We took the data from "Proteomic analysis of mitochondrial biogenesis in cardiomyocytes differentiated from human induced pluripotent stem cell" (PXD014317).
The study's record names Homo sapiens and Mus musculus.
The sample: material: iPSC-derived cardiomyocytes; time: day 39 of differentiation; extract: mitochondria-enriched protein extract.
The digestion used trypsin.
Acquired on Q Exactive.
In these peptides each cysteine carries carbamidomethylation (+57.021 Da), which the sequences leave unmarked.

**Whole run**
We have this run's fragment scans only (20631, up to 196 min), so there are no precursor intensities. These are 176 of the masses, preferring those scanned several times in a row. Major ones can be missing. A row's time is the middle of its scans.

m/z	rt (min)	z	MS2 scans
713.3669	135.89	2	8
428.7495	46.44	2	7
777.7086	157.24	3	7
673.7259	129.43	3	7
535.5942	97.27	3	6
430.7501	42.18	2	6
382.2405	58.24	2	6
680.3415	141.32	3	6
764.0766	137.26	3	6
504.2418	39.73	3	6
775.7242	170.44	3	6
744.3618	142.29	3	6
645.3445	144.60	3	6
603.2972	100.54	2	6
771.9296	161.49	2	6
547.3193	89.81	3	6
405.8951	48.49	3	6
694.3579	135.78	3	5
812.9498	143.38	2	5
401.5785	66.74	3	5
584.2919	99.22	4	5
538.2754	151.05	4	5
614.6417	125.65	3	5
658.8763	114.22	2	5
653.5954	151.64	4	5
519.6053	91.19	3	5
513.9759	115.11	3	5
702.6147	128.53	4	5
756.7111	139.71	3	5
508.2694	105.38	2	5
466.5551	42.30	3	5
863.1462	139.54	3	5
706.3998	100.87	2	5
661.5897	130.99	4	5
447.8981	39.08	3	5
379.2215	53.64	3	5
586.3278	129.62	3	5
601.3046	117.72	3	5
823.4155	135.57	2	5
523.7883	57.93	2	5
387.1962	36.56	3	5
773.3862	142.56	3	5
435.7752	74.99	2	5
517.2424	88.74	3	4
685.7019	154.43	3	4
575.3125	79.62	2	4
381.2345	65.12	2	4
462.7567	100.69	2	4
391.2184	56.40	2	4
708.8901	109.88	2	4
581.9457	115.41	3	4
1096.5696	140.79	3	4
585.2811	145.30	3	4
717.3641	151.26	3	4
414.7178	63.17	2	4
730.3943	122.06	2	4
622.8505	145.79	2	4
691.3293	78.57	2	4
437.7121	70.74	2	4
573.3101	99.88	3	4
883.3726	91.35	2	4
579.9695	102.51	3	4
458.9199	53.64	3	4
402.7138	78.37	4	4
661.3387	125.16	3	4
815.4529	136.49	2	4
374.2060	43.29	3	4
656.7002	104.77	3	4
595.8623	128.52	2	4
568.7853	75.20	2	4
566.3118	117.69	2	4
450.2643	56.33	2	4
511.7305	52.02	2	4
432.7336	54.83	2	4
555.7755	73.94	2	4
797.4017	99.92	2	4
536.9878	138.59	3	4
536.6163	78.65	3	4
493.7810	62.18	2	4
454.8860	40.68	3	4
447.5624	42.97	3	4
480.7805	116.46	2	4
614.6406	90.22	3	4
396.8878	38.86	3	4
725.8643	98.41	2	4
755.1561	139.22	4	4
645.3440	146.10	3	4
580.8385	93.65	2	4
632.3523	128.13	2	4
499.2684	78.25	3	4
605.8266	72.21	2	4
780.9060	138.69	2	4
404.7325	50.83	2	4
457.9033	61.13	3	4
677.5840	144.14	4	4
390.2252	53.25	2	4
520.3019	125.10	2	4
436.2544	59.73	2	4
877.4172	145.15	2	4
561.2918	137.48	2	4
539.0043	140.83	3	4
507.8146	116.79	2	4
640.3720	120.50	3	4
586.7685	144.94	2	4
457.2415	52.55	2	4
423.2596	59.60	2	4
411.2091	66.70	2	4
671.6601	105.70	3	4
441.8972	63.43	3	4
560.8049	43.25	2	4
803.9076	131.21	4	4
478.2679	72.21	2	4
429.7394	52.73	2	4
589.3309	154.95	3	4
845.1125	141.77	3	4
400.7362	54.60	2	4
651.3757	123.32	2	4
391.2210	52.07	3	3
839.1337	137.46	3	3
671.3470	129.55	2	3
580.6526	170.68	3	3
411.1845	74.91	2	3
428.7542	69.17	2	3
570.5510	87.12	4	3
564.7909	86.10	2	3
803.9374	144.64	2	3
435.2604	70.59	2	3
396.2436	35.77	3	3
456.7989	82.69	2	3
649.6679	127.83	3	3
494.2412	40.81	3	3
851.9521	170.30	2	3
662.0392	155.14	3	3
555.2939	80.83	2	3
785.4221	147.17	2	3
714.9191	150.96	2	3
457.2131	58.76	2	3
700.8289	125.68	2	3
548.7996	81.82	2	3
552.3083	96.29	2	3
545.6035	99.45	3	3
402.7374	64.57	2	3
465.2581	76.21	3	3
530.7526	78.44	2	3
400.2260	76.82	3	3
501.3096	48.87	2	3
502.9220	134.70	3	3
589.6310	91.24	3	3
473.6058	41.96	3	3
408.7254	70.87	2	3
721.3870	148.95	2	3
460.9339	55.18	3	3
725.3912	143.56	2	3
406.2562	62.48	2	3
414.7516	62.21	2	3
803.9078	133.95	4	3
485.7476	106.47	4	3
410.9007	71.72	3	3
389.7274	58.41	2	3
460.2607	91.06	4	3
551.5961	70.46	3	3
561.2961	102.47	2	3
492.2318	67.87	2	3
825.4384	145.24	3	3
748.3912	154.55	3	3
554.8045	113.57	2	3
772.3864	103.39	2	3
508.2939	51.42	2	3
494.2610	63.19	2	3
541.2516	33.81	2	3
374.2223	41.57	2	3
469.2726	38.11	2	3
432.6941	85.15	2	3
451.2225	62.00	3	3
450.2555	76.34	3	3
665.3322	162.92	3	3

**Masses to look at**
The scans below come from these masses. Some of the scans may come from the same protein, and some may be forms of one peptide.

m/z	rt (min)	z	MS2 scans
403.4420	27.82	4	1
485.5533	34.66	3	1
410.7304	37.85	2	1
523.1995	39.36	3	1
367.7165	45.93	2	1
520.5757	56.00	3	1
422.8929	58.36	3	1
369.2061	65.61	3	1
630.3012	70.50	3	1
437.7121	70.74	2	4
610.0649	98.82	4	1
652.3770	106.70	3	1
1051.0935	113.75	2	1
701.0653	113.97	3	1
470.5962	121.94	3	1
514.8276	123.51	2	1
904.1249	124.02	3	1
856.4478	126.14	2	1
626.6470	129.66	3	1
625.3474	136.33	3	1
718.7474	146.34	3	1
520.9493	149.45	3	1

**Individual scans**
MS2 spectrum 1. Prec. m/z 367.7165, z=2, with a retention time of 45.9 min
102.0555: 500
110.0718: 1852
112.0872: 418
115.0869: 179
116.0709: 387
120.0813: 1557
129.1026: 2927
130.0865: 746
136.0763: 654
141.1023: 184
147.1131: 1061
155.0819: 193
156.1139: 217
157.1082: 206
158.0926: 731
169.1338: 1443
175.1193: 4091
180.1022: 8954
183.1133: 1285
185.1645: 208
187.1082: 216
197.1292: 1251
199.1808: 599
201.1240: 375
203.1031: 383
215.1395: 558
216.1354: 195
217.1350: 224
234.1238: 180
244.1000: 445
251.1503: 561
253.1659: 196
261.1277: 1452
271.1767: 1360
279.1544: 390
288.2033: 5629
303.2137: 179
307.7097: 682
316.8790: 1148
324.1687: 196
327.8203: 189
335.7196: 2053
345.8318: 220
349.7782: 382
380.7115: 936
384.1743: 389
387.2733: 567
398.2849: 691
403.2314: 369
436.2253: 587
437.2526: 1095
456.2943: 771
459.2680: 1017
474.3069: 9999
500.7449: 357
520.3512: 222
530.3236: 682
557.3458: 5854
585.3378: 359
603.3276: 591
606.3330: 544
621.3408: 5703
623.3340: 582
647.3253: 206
Fragment matches: 129.1026: y1-H2O | 130.0865: y1-NH3 | 147.1131: y1 | 183.1133: b2-NH3 | 216.1354: y2-H2O | 251.1503: b5(2+) | 436.2253: y4 | 606.3330: y6
Possible peptides:
1. KAVAMSK | 50%
2. other | 50%

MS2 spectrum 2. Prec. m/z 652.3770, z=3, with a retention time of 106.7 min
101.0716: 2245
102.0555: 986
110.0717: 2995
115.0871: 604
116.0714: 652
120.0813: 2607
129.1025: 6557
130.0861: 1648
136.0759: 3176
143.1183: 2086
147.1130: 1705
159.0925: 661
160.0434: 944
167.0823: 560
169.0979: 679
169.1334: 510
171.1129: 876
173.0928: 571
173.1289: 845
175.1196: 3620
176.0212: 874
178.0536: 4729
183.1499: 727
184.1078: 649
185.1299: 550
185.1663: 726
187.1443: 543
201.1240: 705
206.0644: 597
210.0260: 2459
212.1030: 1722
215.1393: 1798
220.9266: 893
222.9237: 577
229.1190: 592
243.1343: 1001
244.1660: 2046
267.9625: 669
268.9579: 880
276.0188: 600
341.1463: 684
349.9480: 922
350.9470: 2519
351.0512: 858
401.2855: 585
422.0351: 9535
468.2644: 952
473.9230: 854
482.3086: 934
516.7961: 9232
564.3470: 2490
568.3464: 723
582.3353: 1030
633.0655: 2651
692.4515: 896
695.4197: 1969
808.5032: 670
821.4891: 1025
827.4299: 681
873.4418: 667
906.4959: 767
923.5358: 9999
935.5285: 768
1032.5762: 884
Fragment matches: 101.0716: Imm-Q | 102.0555: Imm-E | 136.0759: Imm-Y | 175.1196: y1 | 341.1463: internal-PNE | 401.2855: y3 | 468.2644: y7(2+) | 516.7961: y8(2+) | 564.3470: y4 | 582.3353: b5 | 692.4515: y5 | 695.4197: b6 | 808.5032: b7 | 821.4891: y6 | 906.4959: b8-NH3 | 923.5358: b8 | 935.5285: y7 | 1032.5762: y8
Possible peptides:
1. RPQVTLLDPNEKYLLR | 99%

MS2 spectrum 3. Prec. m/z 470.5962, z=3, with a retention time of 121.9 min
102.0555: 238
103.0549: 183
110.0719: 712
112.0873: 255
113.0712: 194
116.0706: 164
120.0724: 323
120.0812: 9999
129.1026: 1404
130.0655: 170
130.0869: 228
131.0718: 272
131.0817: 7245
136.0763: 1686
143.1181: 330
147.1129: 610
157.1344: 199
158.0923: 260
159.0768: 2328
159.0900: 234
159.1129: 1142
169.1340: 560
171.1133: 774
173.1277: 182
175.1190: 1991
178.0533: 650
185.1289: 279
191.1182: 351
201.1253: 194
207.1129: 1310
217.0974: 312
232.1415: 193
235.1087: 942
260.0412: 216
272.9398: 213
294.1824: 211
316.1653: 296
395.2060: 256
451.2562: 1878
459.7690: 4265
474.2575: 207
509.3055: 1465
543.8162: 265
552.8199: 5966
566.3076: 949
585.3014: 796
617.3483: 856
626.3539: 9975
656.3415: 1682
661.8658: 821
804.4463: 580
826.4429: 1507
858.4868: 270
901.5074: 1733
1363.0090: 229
Fragment matches: 112.0873: Imm-R-NH3 | 120.0812: Imm-F | 131.0817: a2 | 158.0923: y1-NH3 | 159.0768: b2 | 175.1190: y1 | 207.1129: internal-FS-CO | 217.0974: internal-FS-H2O | 235.1087: internal-FS | 451.2562: y7-NH3(2+) | 459.7690: y7(2+) | 509.3055: y8(2+) | 543.8162: y9-H2O(2+) | 552.8199: y9(2+) | 566.3076: y4 | 617.3483: y10-H2O(2+) | 626.3539: y10(2+) | 661.8658: y11(2+) | 804.4463: y6-NH3 | 901.5074: y7-NH3
Possible peptides:
1. SAFSVPVRPFFR | 99%

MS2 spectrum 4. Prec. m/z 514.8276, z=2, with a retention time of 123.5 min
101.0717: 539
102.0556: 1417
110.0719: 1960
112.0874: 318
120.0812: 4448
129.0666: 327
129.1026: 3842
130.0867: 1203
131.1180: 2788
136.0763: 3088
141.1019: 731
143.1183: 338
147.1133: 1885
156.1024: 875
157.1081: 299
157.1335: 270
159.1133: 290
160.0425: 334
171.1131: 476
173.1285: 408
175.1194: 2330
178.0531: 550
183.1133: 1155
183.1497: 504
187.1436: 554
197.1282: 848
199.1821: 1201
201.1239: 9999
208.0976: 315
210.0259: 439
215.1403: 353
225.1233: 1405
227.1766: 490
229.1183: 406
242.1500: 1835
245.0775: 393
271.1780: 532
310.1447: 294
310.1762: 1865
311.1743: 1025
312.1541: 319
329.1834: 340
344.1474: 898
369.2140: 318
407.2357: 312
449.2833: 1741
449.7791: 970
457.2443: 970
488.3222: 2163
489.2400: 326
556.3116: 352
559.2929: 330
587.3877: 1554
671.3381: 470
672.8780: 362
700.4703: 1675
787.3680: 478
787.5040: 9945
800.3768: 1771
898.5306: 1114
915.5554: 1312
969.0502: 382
Fragment matches: 101.0717: Imm-Q | 112.0874: Imm-R-NH3 | 157.1081: y1-H2O | 175.1194: y1 | 225.1233: b2-NH3 | 242.1500: b2 | 271.1780: y2-NH3 | 311.1743: b3-H2O | 312.1541: b3-NH3 | 329.1834: b3 | 449.2833: y8-H2O(2+) | 449.7791: y8-NH3(2+) | 488.3222: y4 | 587.3877: y5 | 700.4703: y6 | 787.5040: y7 | 898.5306: y8-NH3 | 915.5554: y8
Possible peptides:
1. IQSLVSILR | 99%

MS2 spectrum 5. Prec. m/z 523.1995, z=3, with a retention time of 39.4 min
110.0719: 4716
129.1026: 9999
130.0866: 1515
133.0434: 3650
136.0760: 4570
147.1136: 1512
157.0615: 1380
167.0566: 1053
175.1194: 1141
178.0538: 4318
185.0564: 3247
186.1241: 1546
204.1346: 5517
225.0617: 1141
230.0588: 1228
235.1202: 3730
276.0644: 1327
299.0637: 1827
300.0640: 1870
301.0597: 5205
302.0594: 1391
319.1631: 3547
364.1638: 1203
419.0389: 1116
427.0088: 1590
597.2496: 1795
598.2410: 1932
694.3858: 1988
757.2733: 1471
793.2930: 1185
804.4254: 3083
Fragment matches: 110.0719: Imm-H | 129.1026: y1-H2O | 130.0866: y1-NH3 | 133.0434: a1 | 136.0760: Imm-Y | 147.1136: y1 | 186.1241: y2-H2O | 204.1346: y2 | 235.1202: internal-PH | 276.0644: b2 | 319.1631: y3 | 364.1638: internal-PHE | 597.2496: y5 | 598.2410: y10(2+) | 757.2733: y6 | 793.2930: b7-H2O
Possible peptides:
1. CDPHEATCYDDGK | 99%

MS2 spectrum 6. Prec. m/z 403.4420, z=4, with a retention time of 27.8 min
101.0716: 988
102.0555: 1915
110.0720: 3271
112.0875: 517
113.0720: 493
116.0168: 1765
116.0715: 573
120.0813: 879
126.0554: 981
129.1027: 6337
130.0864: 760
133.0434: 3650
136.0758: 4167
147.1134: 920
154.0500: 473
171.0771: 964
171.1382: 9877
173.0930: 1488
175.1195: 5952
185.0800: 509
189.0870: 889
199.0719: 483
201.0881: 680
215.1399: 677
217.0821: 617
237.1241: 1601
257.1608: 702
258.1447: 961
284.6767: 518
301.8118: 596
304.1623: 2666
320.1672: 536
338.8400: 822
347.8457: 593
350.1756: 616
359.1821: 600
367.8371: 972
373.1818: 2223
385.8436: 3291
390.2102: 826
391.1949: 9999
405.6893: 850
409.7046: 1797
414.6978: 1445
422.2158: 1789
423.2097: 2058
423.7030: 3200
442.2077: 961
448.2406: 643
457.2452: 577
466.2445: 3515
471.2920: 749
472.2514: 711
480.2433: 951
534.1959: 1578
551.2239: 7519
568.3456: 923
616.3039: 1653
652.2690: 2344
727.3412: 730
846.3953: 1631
Fragment matches: 102.0555: Imm-E | 112.0875: Imm-R-NH3 | 133.0434: Imm-C(cam) | 175.1195: y1 | 304.1623: y2 | 350.1756: b6-H2O(2+) | 359.1821: b6(2+) | 373.1818: b3 | 391.1949: y3 | 414.6978: b7-H2O(2+) | 423.7030: b7(2+) | 480.2433: b8(2+) | 534.1959: y4-NH3 | 551.2239: y4 | 616.3039: b5 | 652.2690: y5 | 846.3953: b7
Possible peptides:
1. RTDKDTEITCSER | 99%

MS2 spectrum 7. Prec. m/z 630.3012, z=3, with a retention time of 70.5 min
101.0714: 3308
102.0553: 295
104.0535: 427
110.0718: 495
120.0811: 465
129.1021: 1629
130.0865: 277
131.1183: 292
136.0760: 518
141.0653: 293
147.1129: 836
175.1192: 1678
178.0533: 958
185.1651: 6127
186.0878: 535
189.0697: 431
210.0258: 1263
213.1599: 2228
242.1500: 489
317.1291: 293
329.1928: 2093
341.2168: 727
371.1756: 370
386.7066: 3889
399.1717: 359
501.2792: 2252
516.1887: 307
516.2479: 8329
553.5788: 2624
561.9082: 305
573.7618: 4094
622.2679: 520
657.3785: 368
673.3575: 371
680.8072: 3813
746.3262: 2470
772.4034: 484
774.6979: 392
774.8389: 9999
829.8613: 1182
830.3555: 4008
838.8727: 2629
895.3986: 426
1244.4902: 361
Fragment matches: 101.0714: Imm-Q | 104.0535: Imm-M | 175.1192: y1 | 185.1651: a2 | 186.0878: internal-QG | 189.0697: internal-GM | 213.1599: b2 | 242.1500: internal-LQ | 317.1291: internal-QGM | 329.1928: y6(2+) | 341.2168: b3 | 386.7066: y7(2+) | 501.2792: y5 | 516.2479: y10(2+) | 573.7618: y11(2+) | 622.2679: y12-H2O(2+) | 657.3785: y6 | 680.8072: y13(2+) | 746.3262: y14(2+) | 772.4034: y7 | 774.8389: y15(2+) | 829.8613: y16-H2O(2+) | 830.3555: y16-NH3(2+) | 838.8727: y16(2+) | 895.3986: y17(2+)
Possible peptides:
1. VLQGMVDDGSDDRPAGTR | 99%

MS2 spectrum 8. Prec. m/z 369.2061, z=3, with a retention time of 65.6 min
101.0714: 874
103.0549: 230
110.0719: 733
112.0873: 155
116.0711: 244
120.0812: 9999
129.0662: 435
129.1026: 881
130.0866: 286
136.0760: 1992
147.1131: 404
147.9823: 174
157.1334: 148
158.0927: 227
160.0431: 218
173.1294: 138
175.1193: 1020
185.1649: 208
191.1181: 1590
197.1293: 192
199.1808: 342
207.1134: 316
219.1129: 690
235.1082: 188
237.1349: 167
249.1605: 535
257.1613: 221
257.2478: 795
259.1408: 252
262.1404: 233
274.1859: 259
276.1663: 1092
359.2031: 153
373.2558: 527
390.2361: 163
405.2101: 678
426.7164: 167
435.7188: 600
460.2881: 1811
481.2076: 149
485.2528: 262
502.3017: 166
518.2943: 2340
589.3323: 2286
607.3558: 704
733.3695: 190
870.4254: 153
Fragment matches: 101.0714: a1 | 129.1026: y1-H2O | 130.0866: y1-NH3 | 147.1131: y1 | 259.1408: b4(2+) | 262.1404: y2 | 390.2361: y3 | 518.2943: y4 | 589.3323: y5
Possible peptides:
1. QM[Oxidation]IKAQKDK | 99%

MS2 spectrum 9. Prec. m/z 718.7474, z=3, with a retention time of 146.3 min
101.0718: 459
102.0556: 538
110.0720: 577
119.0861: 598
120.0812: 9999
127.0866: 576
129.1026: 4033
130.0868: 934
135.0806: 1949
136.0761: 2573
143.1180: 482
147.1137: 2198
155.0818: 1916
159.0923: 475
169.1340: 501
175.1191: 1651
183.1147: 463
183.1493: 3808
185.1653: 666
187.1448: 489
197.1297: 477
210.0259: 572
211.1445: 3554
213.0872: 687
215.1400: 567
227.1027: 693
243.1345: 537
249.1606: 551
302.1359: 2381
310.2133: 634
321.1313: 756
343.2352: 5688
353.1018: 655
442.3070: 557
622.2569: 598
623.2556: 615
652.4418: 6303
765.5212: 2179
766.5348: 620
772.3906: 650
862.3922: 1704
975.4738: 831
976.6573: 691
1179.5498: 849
Fragment matches: 101.0718: Imm-Q | 102.0556: Imm-E | 120.0812: Imm-F | 127.0866: internal-GP-CO | 129.1026: y1-H2O | 130.0868: y1-NH3 | 147.1137: y1 | 155.0818: internal-GP | 169.1340: internal-VP-CO | 183.1493: internal-PI-CO | 197.1297: internal-VP | 211.1445: internal-PI | 215.1400: internal-EI-CO | 243.1345: internal-EI | 310.2133: internal-PIV | 343.2352: y3 | 442.3070: y4 | 652.4418: y6 | 765.5212: y7 | 862.3922: b7 | 975.4738: b8 | 1179.5498: b10
Possible peptides:
1. TKVM[Oxidation]QEEIFGPILPIVPVK | 90%

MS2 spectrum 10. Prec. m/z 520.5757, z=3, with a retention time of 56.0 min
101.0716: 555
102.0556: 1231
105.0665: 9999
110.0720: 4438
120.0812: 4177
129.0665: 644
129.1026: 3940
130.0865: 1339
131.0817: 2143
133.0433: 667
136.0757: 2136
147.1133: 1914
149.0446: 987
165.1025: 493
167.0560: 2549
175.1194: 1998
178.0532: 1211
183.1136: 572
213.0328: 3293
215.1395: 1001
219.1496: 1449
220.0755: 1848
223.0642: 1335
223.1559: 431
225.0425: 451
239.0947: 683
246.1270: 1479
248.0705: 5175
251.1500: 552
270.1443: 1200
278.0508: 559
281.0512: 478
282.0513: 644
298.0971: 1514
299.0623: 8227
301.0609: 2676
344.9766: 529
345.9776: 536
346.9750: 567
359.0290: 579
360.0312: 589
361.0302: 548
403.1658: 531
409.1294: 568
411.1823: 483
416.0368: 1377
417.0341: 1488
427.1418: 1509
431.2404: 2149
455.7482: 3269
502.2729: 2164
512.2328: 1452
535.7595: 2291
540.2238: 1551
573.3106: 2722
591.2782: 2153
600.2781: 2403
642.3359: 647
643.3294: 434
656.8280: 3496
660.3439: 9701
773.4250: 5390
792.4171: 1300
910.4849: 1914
Fragment matches: 101.0716: Imm-Q | 102.0556: Imm-E | 110.0720: Imm-H | 129.0665: internal-AG | 133.0433: Imm-C(cam) | 175.1194: y1 | 220.0755: a2 | 223.1559: internal-HL-CO | 248.0705: b2 | 251.1500: internal-HL | 298.0971: internal-CH | 403.1658: internal-CIE | 409.1294: internal-ECH-H2O | 411.1823: internal-CHL | 427.1418: internal-ECH | 431.2404: y4 | 455.7482: y9(2+) | 502.2729: y5 | 535.7595: y10(2+) | 540.2238: internal-IECH | 573.3106: y6 | 591.2782: y11-H2O(2+) | 600.2781: y11(2+) | 642.3359: y7-H2O | 656.8280: y12(2+) | 660.3439: y7 | 773.4250: y8 | 910.4849: y9
Possible peptides:
1. SCIECHLSAAGQAR | 99%

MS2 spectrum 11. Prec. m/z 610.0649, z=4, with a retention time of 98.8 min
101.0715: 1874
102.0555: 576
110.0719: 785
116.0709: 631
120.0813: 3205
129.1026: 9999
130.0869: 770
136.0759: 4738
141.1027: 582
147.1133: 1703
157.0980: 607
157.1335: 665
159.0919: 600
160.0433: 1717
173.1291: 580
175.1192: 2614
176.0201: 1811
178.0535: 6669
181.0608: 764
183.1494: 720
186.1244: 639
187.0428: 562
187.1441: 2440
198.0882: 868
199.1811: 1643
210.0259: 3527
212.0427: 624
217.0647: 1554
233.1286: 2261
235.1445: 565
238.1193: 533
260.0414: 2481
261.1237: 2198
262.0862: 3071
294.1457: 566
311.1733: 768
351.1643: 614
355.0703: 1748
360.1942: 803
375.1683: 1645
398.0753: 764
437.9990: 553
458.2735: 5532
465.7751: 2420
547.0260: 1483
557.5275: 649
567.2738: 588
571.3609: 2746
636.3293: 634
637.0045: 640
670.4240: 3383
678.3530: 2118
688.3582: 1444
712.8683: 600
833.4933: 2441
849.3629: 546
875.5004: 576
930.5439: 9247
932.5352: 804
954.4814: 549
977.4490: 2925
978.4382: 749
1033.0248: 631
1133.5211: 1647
Fragment matches: 136.0759: Imm-Y | 175.1192: y1 | 198.0882: b2-CH4SO | 262.0862: b2 | 311.1733: b3-CH4SO | 360.1942: internal-PYV | 375.1683: b3 | 458.2735: y4 | 465.7751: y8(2+) | 571.3609: y5 | 636.3293: y17(3+) | 670.4240: y6 | 688.3582: y19(3+) | 833.4933: y7 | 930.5439: y8
Possible peptides:
1. M[Oxidation]NLGVGAYRDDNGKPYVLPSVR | 90%

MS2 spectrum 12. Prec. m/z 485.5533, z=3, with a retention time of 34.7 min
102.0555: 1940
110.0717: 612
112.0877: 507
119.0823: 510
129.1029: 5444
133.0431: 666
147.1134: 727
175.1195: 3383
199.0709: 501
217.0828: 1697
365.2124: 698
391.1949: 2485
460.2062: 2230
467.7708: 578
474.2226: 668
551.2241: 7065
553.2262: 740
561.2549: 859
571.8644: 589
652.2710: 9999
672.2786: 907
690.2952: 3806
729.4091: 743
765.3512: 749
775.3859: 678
Relative to scan 6, the neutral mass is about 156.10 Da lighter. The peaks in common include scan 6's y1, y3, y4 and y5. Moved by the same mass: scan 6's b3 to 217.0828 (b2 here), b5 to 460.2062 (b4 here), b7 to 690.2952 (b6 here).
Fragment matches: 102.0555: Imm-E | 112.0877: Imm-R-NH3 | 133.0431: Imm-C(cam) | 175.1195: y1 | 199.0709: b2-H2O | 217.0828: b2 | 391.1949: y3 | 460.2062: b4 | 474.2226: internal-KDTE | 551.2241: y4 | 561.2549: b5 | 652.2710: y5 | 672.2786: b6-H2O | 690.2952: b6 | 765.3512: y6
Possible peptides:
1. TDKDTEITCSER | 99%

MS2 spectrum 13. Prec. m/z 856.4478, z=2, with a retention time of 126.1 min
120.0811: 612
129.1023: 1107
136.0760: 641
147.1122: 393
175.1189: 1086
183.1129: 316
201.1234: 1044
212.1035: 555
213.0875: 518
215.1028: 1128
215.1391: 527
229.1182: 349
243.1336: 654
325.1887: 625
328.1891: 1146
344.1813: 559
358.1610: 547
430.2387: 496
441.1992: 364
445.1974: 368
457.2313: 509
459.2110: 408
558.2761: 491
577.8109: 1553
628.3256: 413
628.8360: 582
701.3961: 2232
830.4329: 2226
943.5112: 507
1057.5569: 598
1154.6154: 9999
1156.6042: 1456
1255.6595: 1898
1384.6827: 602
Fragment matches: 175.1189: y1 | 201.1234: internal-DI-CO | 212.1035: internal-PN | 215.1028: b2 | 215.1391: internal-TL | 229.1182: internal-DI | 243.1336: internal-IE | 325.1887: internal-PNL | 328.1891: b3 | 344.1813: internal-IET | 358.1610: internal-DIE | 430.2387: y4 | 457.2313: b4 | 459.2110: internal-DIET | 558.2761: b5 | 577.8109: y11(2+) | 628.3256: y12(2+) | 701.3961: y7 | 830.4329: y8 | 943.5112: y9 | 1057.5569: y10 | 1154.6154: y11 | 1255.6595: y12 | 1384.6827: y13
Possible peptides:
1. VDIETPNLEGTLTGPR | 99%

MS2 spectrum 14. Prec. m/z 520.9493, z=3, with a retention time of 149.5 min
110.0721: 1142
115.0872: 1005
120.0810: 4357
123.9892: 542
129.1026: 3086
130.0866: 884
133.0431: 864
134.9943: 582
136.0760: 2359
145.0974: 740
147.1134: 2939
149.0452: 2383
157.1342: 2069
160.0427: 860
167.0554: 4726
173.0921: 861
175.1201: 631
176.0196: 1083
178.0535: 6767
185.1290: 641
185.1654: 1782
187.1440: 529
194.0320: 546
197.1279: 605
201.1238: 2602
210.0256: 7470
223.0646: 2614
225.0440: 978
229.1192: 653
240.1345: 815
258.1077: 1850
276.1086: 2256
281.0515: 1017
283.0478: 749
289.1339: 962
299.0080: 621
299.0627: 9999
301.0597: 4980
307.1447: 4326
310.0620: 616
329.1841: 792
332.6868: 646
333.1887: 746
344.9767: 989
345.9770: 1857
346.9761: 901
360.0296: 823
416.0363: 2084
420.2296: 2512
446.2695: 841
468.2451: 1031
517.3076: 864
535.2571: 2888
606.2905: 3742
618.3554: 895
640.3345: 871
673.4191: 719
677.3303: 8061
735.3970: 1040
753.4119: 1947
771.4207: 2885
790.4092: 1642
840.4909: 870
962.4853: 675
Fragment matches: 129.1026: y1-H2O | 130.0866: y1-NH3 | 133.0431: Imm-C(cam) | 147.1134: y1 | 240.1345: b2-H2O | 258.1077: internal-AAD | 289.1339: y2-H2O | 307.1447: y2 | 420.2296: y3 | 468.2451: b4-H2O | 535.2571: y4 | 606.2905: y5 | 677.3303: y6 | 753.4119: b7-H2O | 771.4207: b7 | 790.4092: y7 | 962.4853: y9
Possible peptides:
1. EKDILTAIAADLCK | 99%

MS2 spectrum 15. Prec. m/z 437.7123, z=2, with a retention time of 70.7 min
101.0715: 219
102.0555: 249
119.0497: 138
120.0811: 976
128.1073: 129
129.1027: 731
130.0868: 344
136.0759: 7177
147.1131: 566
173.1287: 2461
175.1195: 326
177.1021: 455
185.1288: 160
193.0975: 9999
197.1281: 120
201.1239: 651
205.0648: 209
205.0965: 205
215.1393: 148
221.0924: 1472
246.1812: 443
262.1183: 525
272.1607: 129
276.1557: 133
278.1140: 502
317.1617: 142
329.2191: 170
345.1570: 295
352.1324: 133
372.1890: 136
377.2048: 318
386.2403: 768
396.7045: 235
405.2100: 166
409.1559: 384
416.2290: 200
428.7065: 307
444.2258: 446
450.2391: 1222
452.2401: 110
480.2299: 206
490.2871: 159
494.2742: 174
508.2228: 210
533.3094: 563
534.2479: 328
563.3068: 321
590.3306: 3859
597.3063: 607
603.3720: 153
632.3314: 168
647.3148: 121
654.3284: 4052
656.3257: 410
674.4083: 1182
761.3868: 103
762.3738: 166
Fragment matches: 120.0811: Imm-F | 129.1027: y1-H2O | 130.0868: y1-NH3 | 136.0759: Imm-Y | 147.1131: y1 | 177.1021: internal-GF-CO | 193.0975: a2 | 205.0648: internal-GM[Oxidation] | 205.0965: internal-GF | 221.0924: b2 | 246.1812: y2 | 262.1183: internal-GFG | 278.1140: b3 | 329.2191: y3-CH4SO | 352.1324: internal-FGM[Oxidation] | 386.2403: y4-CH4SO | 409.1559: internal-GFGM[Oxidation] | 428.7065: prec-H2O(2+) | 450.2391: y4 | 533.3094: y5-CH4SO | 590.3306: y6-CH4SO | 597.3063: y5 | 654.3284: y6
Possible peptides:
1. GYGFGM[Oxidation]VK | 99%

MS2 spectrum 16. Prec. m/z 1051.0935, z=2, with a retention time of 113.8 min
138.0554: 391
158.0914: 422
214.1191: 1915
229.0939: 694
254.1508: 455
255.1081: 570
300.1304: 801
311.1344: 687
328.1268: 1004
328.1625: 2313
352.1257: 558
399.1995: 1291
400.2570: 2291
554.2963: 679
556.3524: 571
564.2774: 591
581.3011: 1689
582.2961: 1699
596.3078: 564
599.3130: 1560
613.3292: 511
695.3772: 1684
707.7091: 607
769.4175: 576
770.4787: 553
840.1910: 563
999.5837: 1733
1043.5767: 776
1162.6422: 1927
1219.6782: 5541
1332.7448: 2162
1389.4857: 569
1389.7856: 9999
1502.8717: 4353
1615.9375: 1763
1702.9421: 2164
Fragment matches: 214.1191: b2 | 229.0939: internal-NN | 254.1508: internal-PGV | 300.1304: internal-NNA | 311.1344: b3-NH3 | 328.1625: b3 | 399.1995: b4 | 400.2570: y4 | 556.3524: y5 | 581.3011: b6-H2O | 582.2961: b6-NH3 | 599.3130: b6 | 695.3772: b7-NH3 | 769.4175: b8 | 770.4787: y7 | 999.5837: y9 | 1162.6422: y10 | 1219.6782: y11 | 1332.7448: y12 | 1389.7856: y13 | 1502.8717: y14 | 1615.9375: y15
Possible peptides:
1. VNNASLIGLGYTQTLRPGVK | 99%

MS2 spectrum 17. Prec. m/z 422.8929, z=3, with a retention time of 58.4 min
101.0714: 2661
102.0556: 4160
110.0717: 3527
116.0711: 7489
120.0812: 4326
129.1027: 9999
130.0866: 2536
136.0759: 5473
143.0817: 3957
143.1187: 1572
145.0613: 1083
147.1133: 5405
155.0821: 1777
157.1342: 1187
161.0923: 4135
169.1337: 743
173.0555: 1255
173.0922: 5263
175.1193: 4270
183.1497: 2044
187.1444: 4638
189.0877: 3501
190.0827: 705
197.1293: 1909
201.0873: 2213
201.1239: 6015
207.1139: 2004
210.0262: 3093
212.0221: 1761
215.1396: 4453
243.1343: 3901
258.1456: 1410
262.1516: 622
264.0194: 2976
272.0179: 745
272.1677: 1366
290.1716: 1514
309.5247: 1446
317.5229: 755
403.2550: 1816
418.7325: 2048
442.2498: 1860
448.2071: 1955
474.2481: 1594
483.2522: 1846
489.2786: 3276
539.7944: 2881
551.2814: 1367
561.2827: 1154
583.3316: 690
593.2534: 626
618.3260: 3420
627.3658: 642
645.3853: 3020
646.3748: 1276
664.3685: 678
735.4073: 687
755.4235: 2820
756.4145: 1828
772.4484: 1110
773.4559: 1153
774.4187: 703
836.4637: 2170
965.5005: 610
Fragment matches: 102.0556: Imm-E | 129.1027: y1-H2O | 130.0866: y1-NH3 | 147.1133: y1 | 161.0923: a2 | 189.0877: b2 | 258.1456: y2-H2O | 418.7325: y7(2+) | 474.2481: y8-H2O(2+) | 483.2522: y8(2+) | 539.7944: y9(2+) | 551.2814: y4 | 664.3685: y5 | 735.4073: y6 | 836.4637: y7 | 965.5005: y8
Possible peptides:
1. STIETALKM[Oxidation]EK | 99%

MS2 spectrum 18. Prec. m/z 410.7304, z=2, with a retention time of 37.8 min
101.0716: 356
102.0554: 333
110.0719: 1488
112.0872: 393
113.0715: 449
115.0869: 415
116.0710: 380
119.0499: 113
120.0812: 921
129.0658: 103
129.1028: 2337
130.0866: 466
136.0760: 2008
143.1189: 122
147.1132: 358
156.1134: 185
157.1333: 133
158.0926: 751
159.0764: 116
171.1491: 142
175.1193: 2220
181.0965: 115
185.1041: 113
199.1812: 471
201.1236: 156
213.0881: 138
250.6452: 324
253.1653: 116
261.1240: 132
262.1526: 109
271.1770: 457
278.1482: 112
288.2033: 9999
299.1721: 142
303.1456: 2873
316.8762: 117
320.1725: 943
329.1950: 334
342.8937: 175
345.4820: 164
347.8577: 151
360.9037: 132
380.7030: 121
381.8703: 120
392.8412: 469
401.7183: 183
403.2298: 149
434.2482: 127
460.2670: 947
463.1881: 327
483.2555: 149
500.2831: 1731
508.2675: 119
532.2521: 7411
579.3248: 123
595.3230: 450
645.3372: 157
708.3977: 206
Fragment matches: 102.0554: Imm-E | 112.0872: Imm-R-NH3 | 158.0926: y1-NH3 | 175.1193: y1 | 250.6452: y4-H2O(2+) | 271.1770: y2-NH3 | 288.2033: y2 | 401.7183: prec-H2O(2+) | 500.2831: y4-H2O
Possible peptides:
1. KSSETLR | 70%
2. other | 30%

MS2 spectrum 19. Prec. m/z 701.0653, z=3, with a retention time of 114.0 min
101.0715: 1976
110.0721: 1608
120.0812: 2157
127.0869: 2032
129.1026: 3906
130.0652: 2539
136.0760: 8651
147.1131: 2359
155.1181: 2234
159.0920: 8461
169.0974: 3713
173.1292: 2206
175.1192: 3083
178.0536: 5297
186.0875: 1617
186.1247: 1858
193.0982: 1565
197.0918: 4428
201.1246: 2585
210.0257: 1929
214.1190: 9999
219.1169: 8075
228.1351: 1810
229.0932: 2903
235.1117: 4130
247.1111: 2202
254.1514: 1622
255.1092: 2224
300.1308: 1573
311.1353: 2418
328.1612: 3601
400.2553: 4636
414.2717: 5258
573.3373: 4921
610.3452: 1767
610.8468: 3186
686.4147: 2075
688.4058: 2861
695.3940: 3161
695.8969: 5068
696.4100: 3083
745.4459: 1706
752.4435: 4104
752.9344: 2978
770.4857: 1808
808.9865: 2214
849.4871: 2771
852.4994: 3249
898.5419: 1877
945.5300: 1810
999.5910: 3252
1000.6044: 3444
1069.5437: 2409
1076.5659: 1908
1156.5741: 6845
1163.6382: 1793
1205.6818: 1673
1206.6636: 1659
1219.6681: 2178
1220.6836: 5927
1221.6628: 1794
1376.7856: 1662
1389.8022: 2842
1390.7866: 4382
Same neutral mass as scan 16, at another charge and at about the same time. Shared peaks include scan 16's b2, b3, y4, y7, y9, y11 and y13.
Fragment matches: 101.0715: Imm-Q | 129.1026: y1-H2O | 136.0760: Imm-Y | 147.1131: y1 | 186.1247: a2 | 197.0918: b2-NH3 | 214.1190: b2 | 228.1351: internal-GLG | 254.1514: internal-PGV | 300.1308: internal-NNA | 311.1353: b3-NH3 | 328.1612: b3 | 400.2553: y4 | 610.3452: y11(2+) | 695.3940: y13(2+) | 695.8969: y13(2+) iso1 | 770.4857: y7 | 898.5419: y8 | 999.5910: y9 | 1219.6681: y11 | 1389.8022: y13
Possible peptides:
1. VNNASLIGLGYTQTLRPGVK | 90%

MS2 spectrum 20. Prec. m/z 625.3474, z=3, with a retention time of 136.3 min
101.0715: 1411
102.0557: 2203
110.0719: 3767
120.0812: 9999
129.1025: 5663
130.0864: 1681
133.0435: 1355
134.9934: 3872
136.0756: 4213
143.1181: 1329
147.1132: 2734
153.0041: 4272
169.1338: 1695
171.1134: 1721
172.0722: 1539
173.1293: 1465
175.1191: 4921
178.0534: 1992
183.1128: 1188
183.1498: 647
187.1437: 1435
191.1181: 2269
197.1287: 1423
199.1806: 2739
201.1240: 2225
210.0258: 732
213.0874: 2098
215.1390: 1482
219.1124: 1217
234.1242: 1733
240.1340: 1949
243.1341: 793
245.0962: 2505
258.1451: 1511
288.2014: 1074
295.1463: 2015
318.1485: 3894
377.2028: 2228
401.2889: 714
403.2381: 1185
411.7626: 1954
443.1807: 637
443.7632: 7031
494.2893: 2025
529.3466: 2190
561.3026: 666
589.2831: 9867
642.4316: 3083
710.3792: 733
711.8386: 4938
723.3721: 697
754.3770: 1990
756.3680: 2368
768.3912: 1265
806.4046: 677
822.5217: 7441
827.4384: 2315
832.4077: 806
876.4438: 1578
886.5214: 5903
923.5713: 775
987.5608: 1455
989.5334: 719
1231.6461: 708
Fragment matches: 101.0715: Imm-Q | 143.1181: a2 | 171.1134: b2 | 175.1191: y1 | 288.2014: y2 | 318.1485: b3 | 401.2889: y3 | 411.7626: y7-CH4SO(2+) | 443.7632: y7(2+) | 494.2893: y8(2+) | 529.3466: y4 | 642.4316: y5 | 710.3792: b9-CH4SO | 756.3680: b9-H2O | 822.5217: y7-CH4SO | 886.5214: y7 | 923.5713: y8-CH4SO | 987.5608: y8
Possible peptides:
1. LGM[Oxidation]IAGGTGITPM[Oxidation]LQLIR | 99%

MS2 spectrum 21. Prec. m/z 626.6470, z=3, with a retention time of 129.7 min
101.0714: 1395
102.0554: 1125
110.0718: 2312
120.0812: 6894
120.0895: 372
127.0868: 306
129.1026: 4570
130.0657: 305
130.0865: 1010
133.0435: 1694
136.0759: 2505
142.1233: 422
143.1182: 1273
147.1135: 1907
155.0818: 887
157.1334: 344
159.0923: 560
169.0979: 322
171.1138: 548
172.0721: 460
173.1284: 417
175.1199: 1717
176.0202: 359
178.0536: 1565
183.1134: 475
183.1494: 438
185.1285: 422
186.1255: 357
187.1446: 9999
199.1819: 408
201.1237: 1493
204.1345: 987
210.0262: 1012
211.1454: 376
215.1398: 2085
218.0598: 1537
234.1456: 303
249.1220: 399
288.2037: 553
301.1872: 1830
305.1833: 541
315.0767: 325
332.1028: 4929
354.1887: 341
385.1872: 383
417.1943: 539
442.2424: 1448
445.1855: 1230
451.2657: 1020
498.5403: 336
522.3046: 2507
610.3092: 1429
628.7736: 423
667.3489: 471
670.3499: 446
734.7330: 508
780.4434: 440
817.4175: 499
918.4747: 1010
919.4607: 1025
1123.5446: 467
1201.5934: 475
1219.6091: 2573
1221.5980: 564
Fragment matches: 110.0718: Imm-H | 120.0812: Imm-F | 127.0868: internal-PG-CO | 129.1026: y1-H2O | 130.0865: y1-NH3 | 133.0435: Imm-C(cam) | 147.1135: y1 | 155.0818: internal-PG | 172.0721: internal-GN | 183.1494: internal-IP-CO | 186.1255: y2-H2O | 187.1446: a2 | 204.1345: y2 | 211.1454: internal-IP | 215.1398: b2 | 218.0598: internal-CG | 249.1220: internal-FT | 305.1833: y3 | 332.1028: internal-CGN | 442.2424: y4 | 445.1855: internal-ICGN | 610.3092: y11(2+) | 670.3499: y6 | 817.4175: y7 | 918.4747: y8 | 1201.5934: y11-H2O | 1219.6091: y11
Possible peptides:
1. TICGNIPGFTFDIHTGK | 99%

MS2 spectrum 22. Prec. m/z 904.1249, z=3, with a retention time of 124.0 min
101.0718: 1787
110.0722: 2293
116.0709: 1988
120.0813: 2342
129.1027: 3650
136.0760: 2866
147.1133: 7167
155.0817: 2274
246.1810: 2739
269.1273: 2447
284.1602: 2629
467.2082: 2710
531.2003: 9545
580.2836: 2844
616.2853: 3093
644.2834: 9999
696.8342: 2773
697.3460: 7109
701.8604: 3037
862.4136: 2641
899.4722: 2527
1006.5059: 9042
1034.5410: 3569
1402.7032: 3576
Fragment matches: 110.0722: Imm-H | 120.0813: Imm-F | 129.1027: y1-H2O | 136.0760: Imm-Y | 147.1133: y1 | 155.0817: internal-PG | 246.1810: y2 | 531.2003: b4 | 580.2836: b5-CH4SO | 616.2853: a5 | 644.2834: b5 | 701.8604: y12(2+) | 899.4722: y17(2+) | 1006.5059: y8 | 1402.7032: y12
Possible peptides:
1. [Acetyl]-M[Oxidation]FHGIPATPGIGAPGNKPELYEEVK | 90%

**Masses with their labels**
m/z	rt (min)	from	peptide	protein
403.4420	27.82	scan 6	RTDKDTEITCSER	EPCAM
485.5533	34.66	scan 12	TDKDTEITCSER	EPCAM
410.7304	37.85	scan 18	KSSETLR (uncertain)	CNP, if the peptide is right
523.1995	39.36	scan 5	CDPHEATCYDDGK	FN1
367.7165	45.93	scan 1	KAVAMSK (uncertain)	RBM14, if the peptide is right
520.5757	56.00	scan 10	SCIECHLSAAGQAR	ITGB6
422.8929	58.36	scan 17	STIETALKM[Oxidation]EK	TACO1
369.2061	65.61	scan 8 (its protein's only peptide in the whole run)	QM[Oxidation]IKAQKDK	Ppid (rests on one peptide)
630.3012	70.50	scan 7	VLQGMVDDGSDDRPAGTR	PDLIM3
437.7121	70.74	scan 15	GYGFGM[Oxidation]VK	VDAC3
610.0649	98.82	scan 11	M[Oxidation]NLGVGAYRDDNGKPYVLPSVR	GOT2
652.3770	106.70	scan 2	RPQVTLLDPNEKYLLR	CYB5R1
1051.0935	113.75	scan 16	VNNASLIGLGYTQTLRPGVK	VDAC3
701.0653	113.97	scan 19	VNNASLIGLGYTQTLRPGVK	VDAC3
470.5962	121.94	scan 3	SAFSVPVRPFFR	BTN2A1
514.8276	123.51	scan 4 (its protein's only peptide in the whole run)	IQSLVSILR	CLCN6 (rests on one peptide)
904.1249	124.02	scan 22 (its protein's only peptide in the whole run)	[Acetyl]-M[Oxidation]FHGIPATPGIGAPGNKPELYEEVK	VPS28 (rests on one peptide)
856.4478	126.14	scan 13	VDIETPNLEGTLTGPR	AHNAK
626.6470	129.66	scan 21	TICGNIPGFTFDIHTGK	FBN2
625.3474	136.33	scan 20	LGM[Oxidation]IAGGTGITPM[Oxidation]LQLIR	CYB5R1 (or a close relative)
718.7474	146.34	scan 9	TKVM[Oxidation]QEEIFGPILPIVPVK	ALDH3A2
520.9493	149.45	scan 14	EKDILTAIAADLCK	ALDH3A2

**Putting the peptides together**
- Scans 2 and 20: 2 peptides of NADH-cytochrome b5 reductase 1 (CYB5R1, Q9UHQ9). These scans cover residues 35-50 and 179-196 of its 305 residues. 1 of the peptides could also come from a close relative.
- Scans 6 and 12: 2 peptides of Epithelial cell adhesion molecule (EPCAM, P16422). These scans cover residues 126-138 of its 314 residues.
- Scans 9 and 14: 2 peptides of Aldehyde dehydrogenase family 3 member A2 (ALDH3A2, P51648). These scans cover residues 38-51 and 325-343 of its 485 residues.
- Scans 15, 16 and 19: 2 peptides of Non-selective voltage-gated ion channel VDAC3 (VDAC3, Q9Y277). These scans cover residues 21-28 and 237-256 of its 283 residues.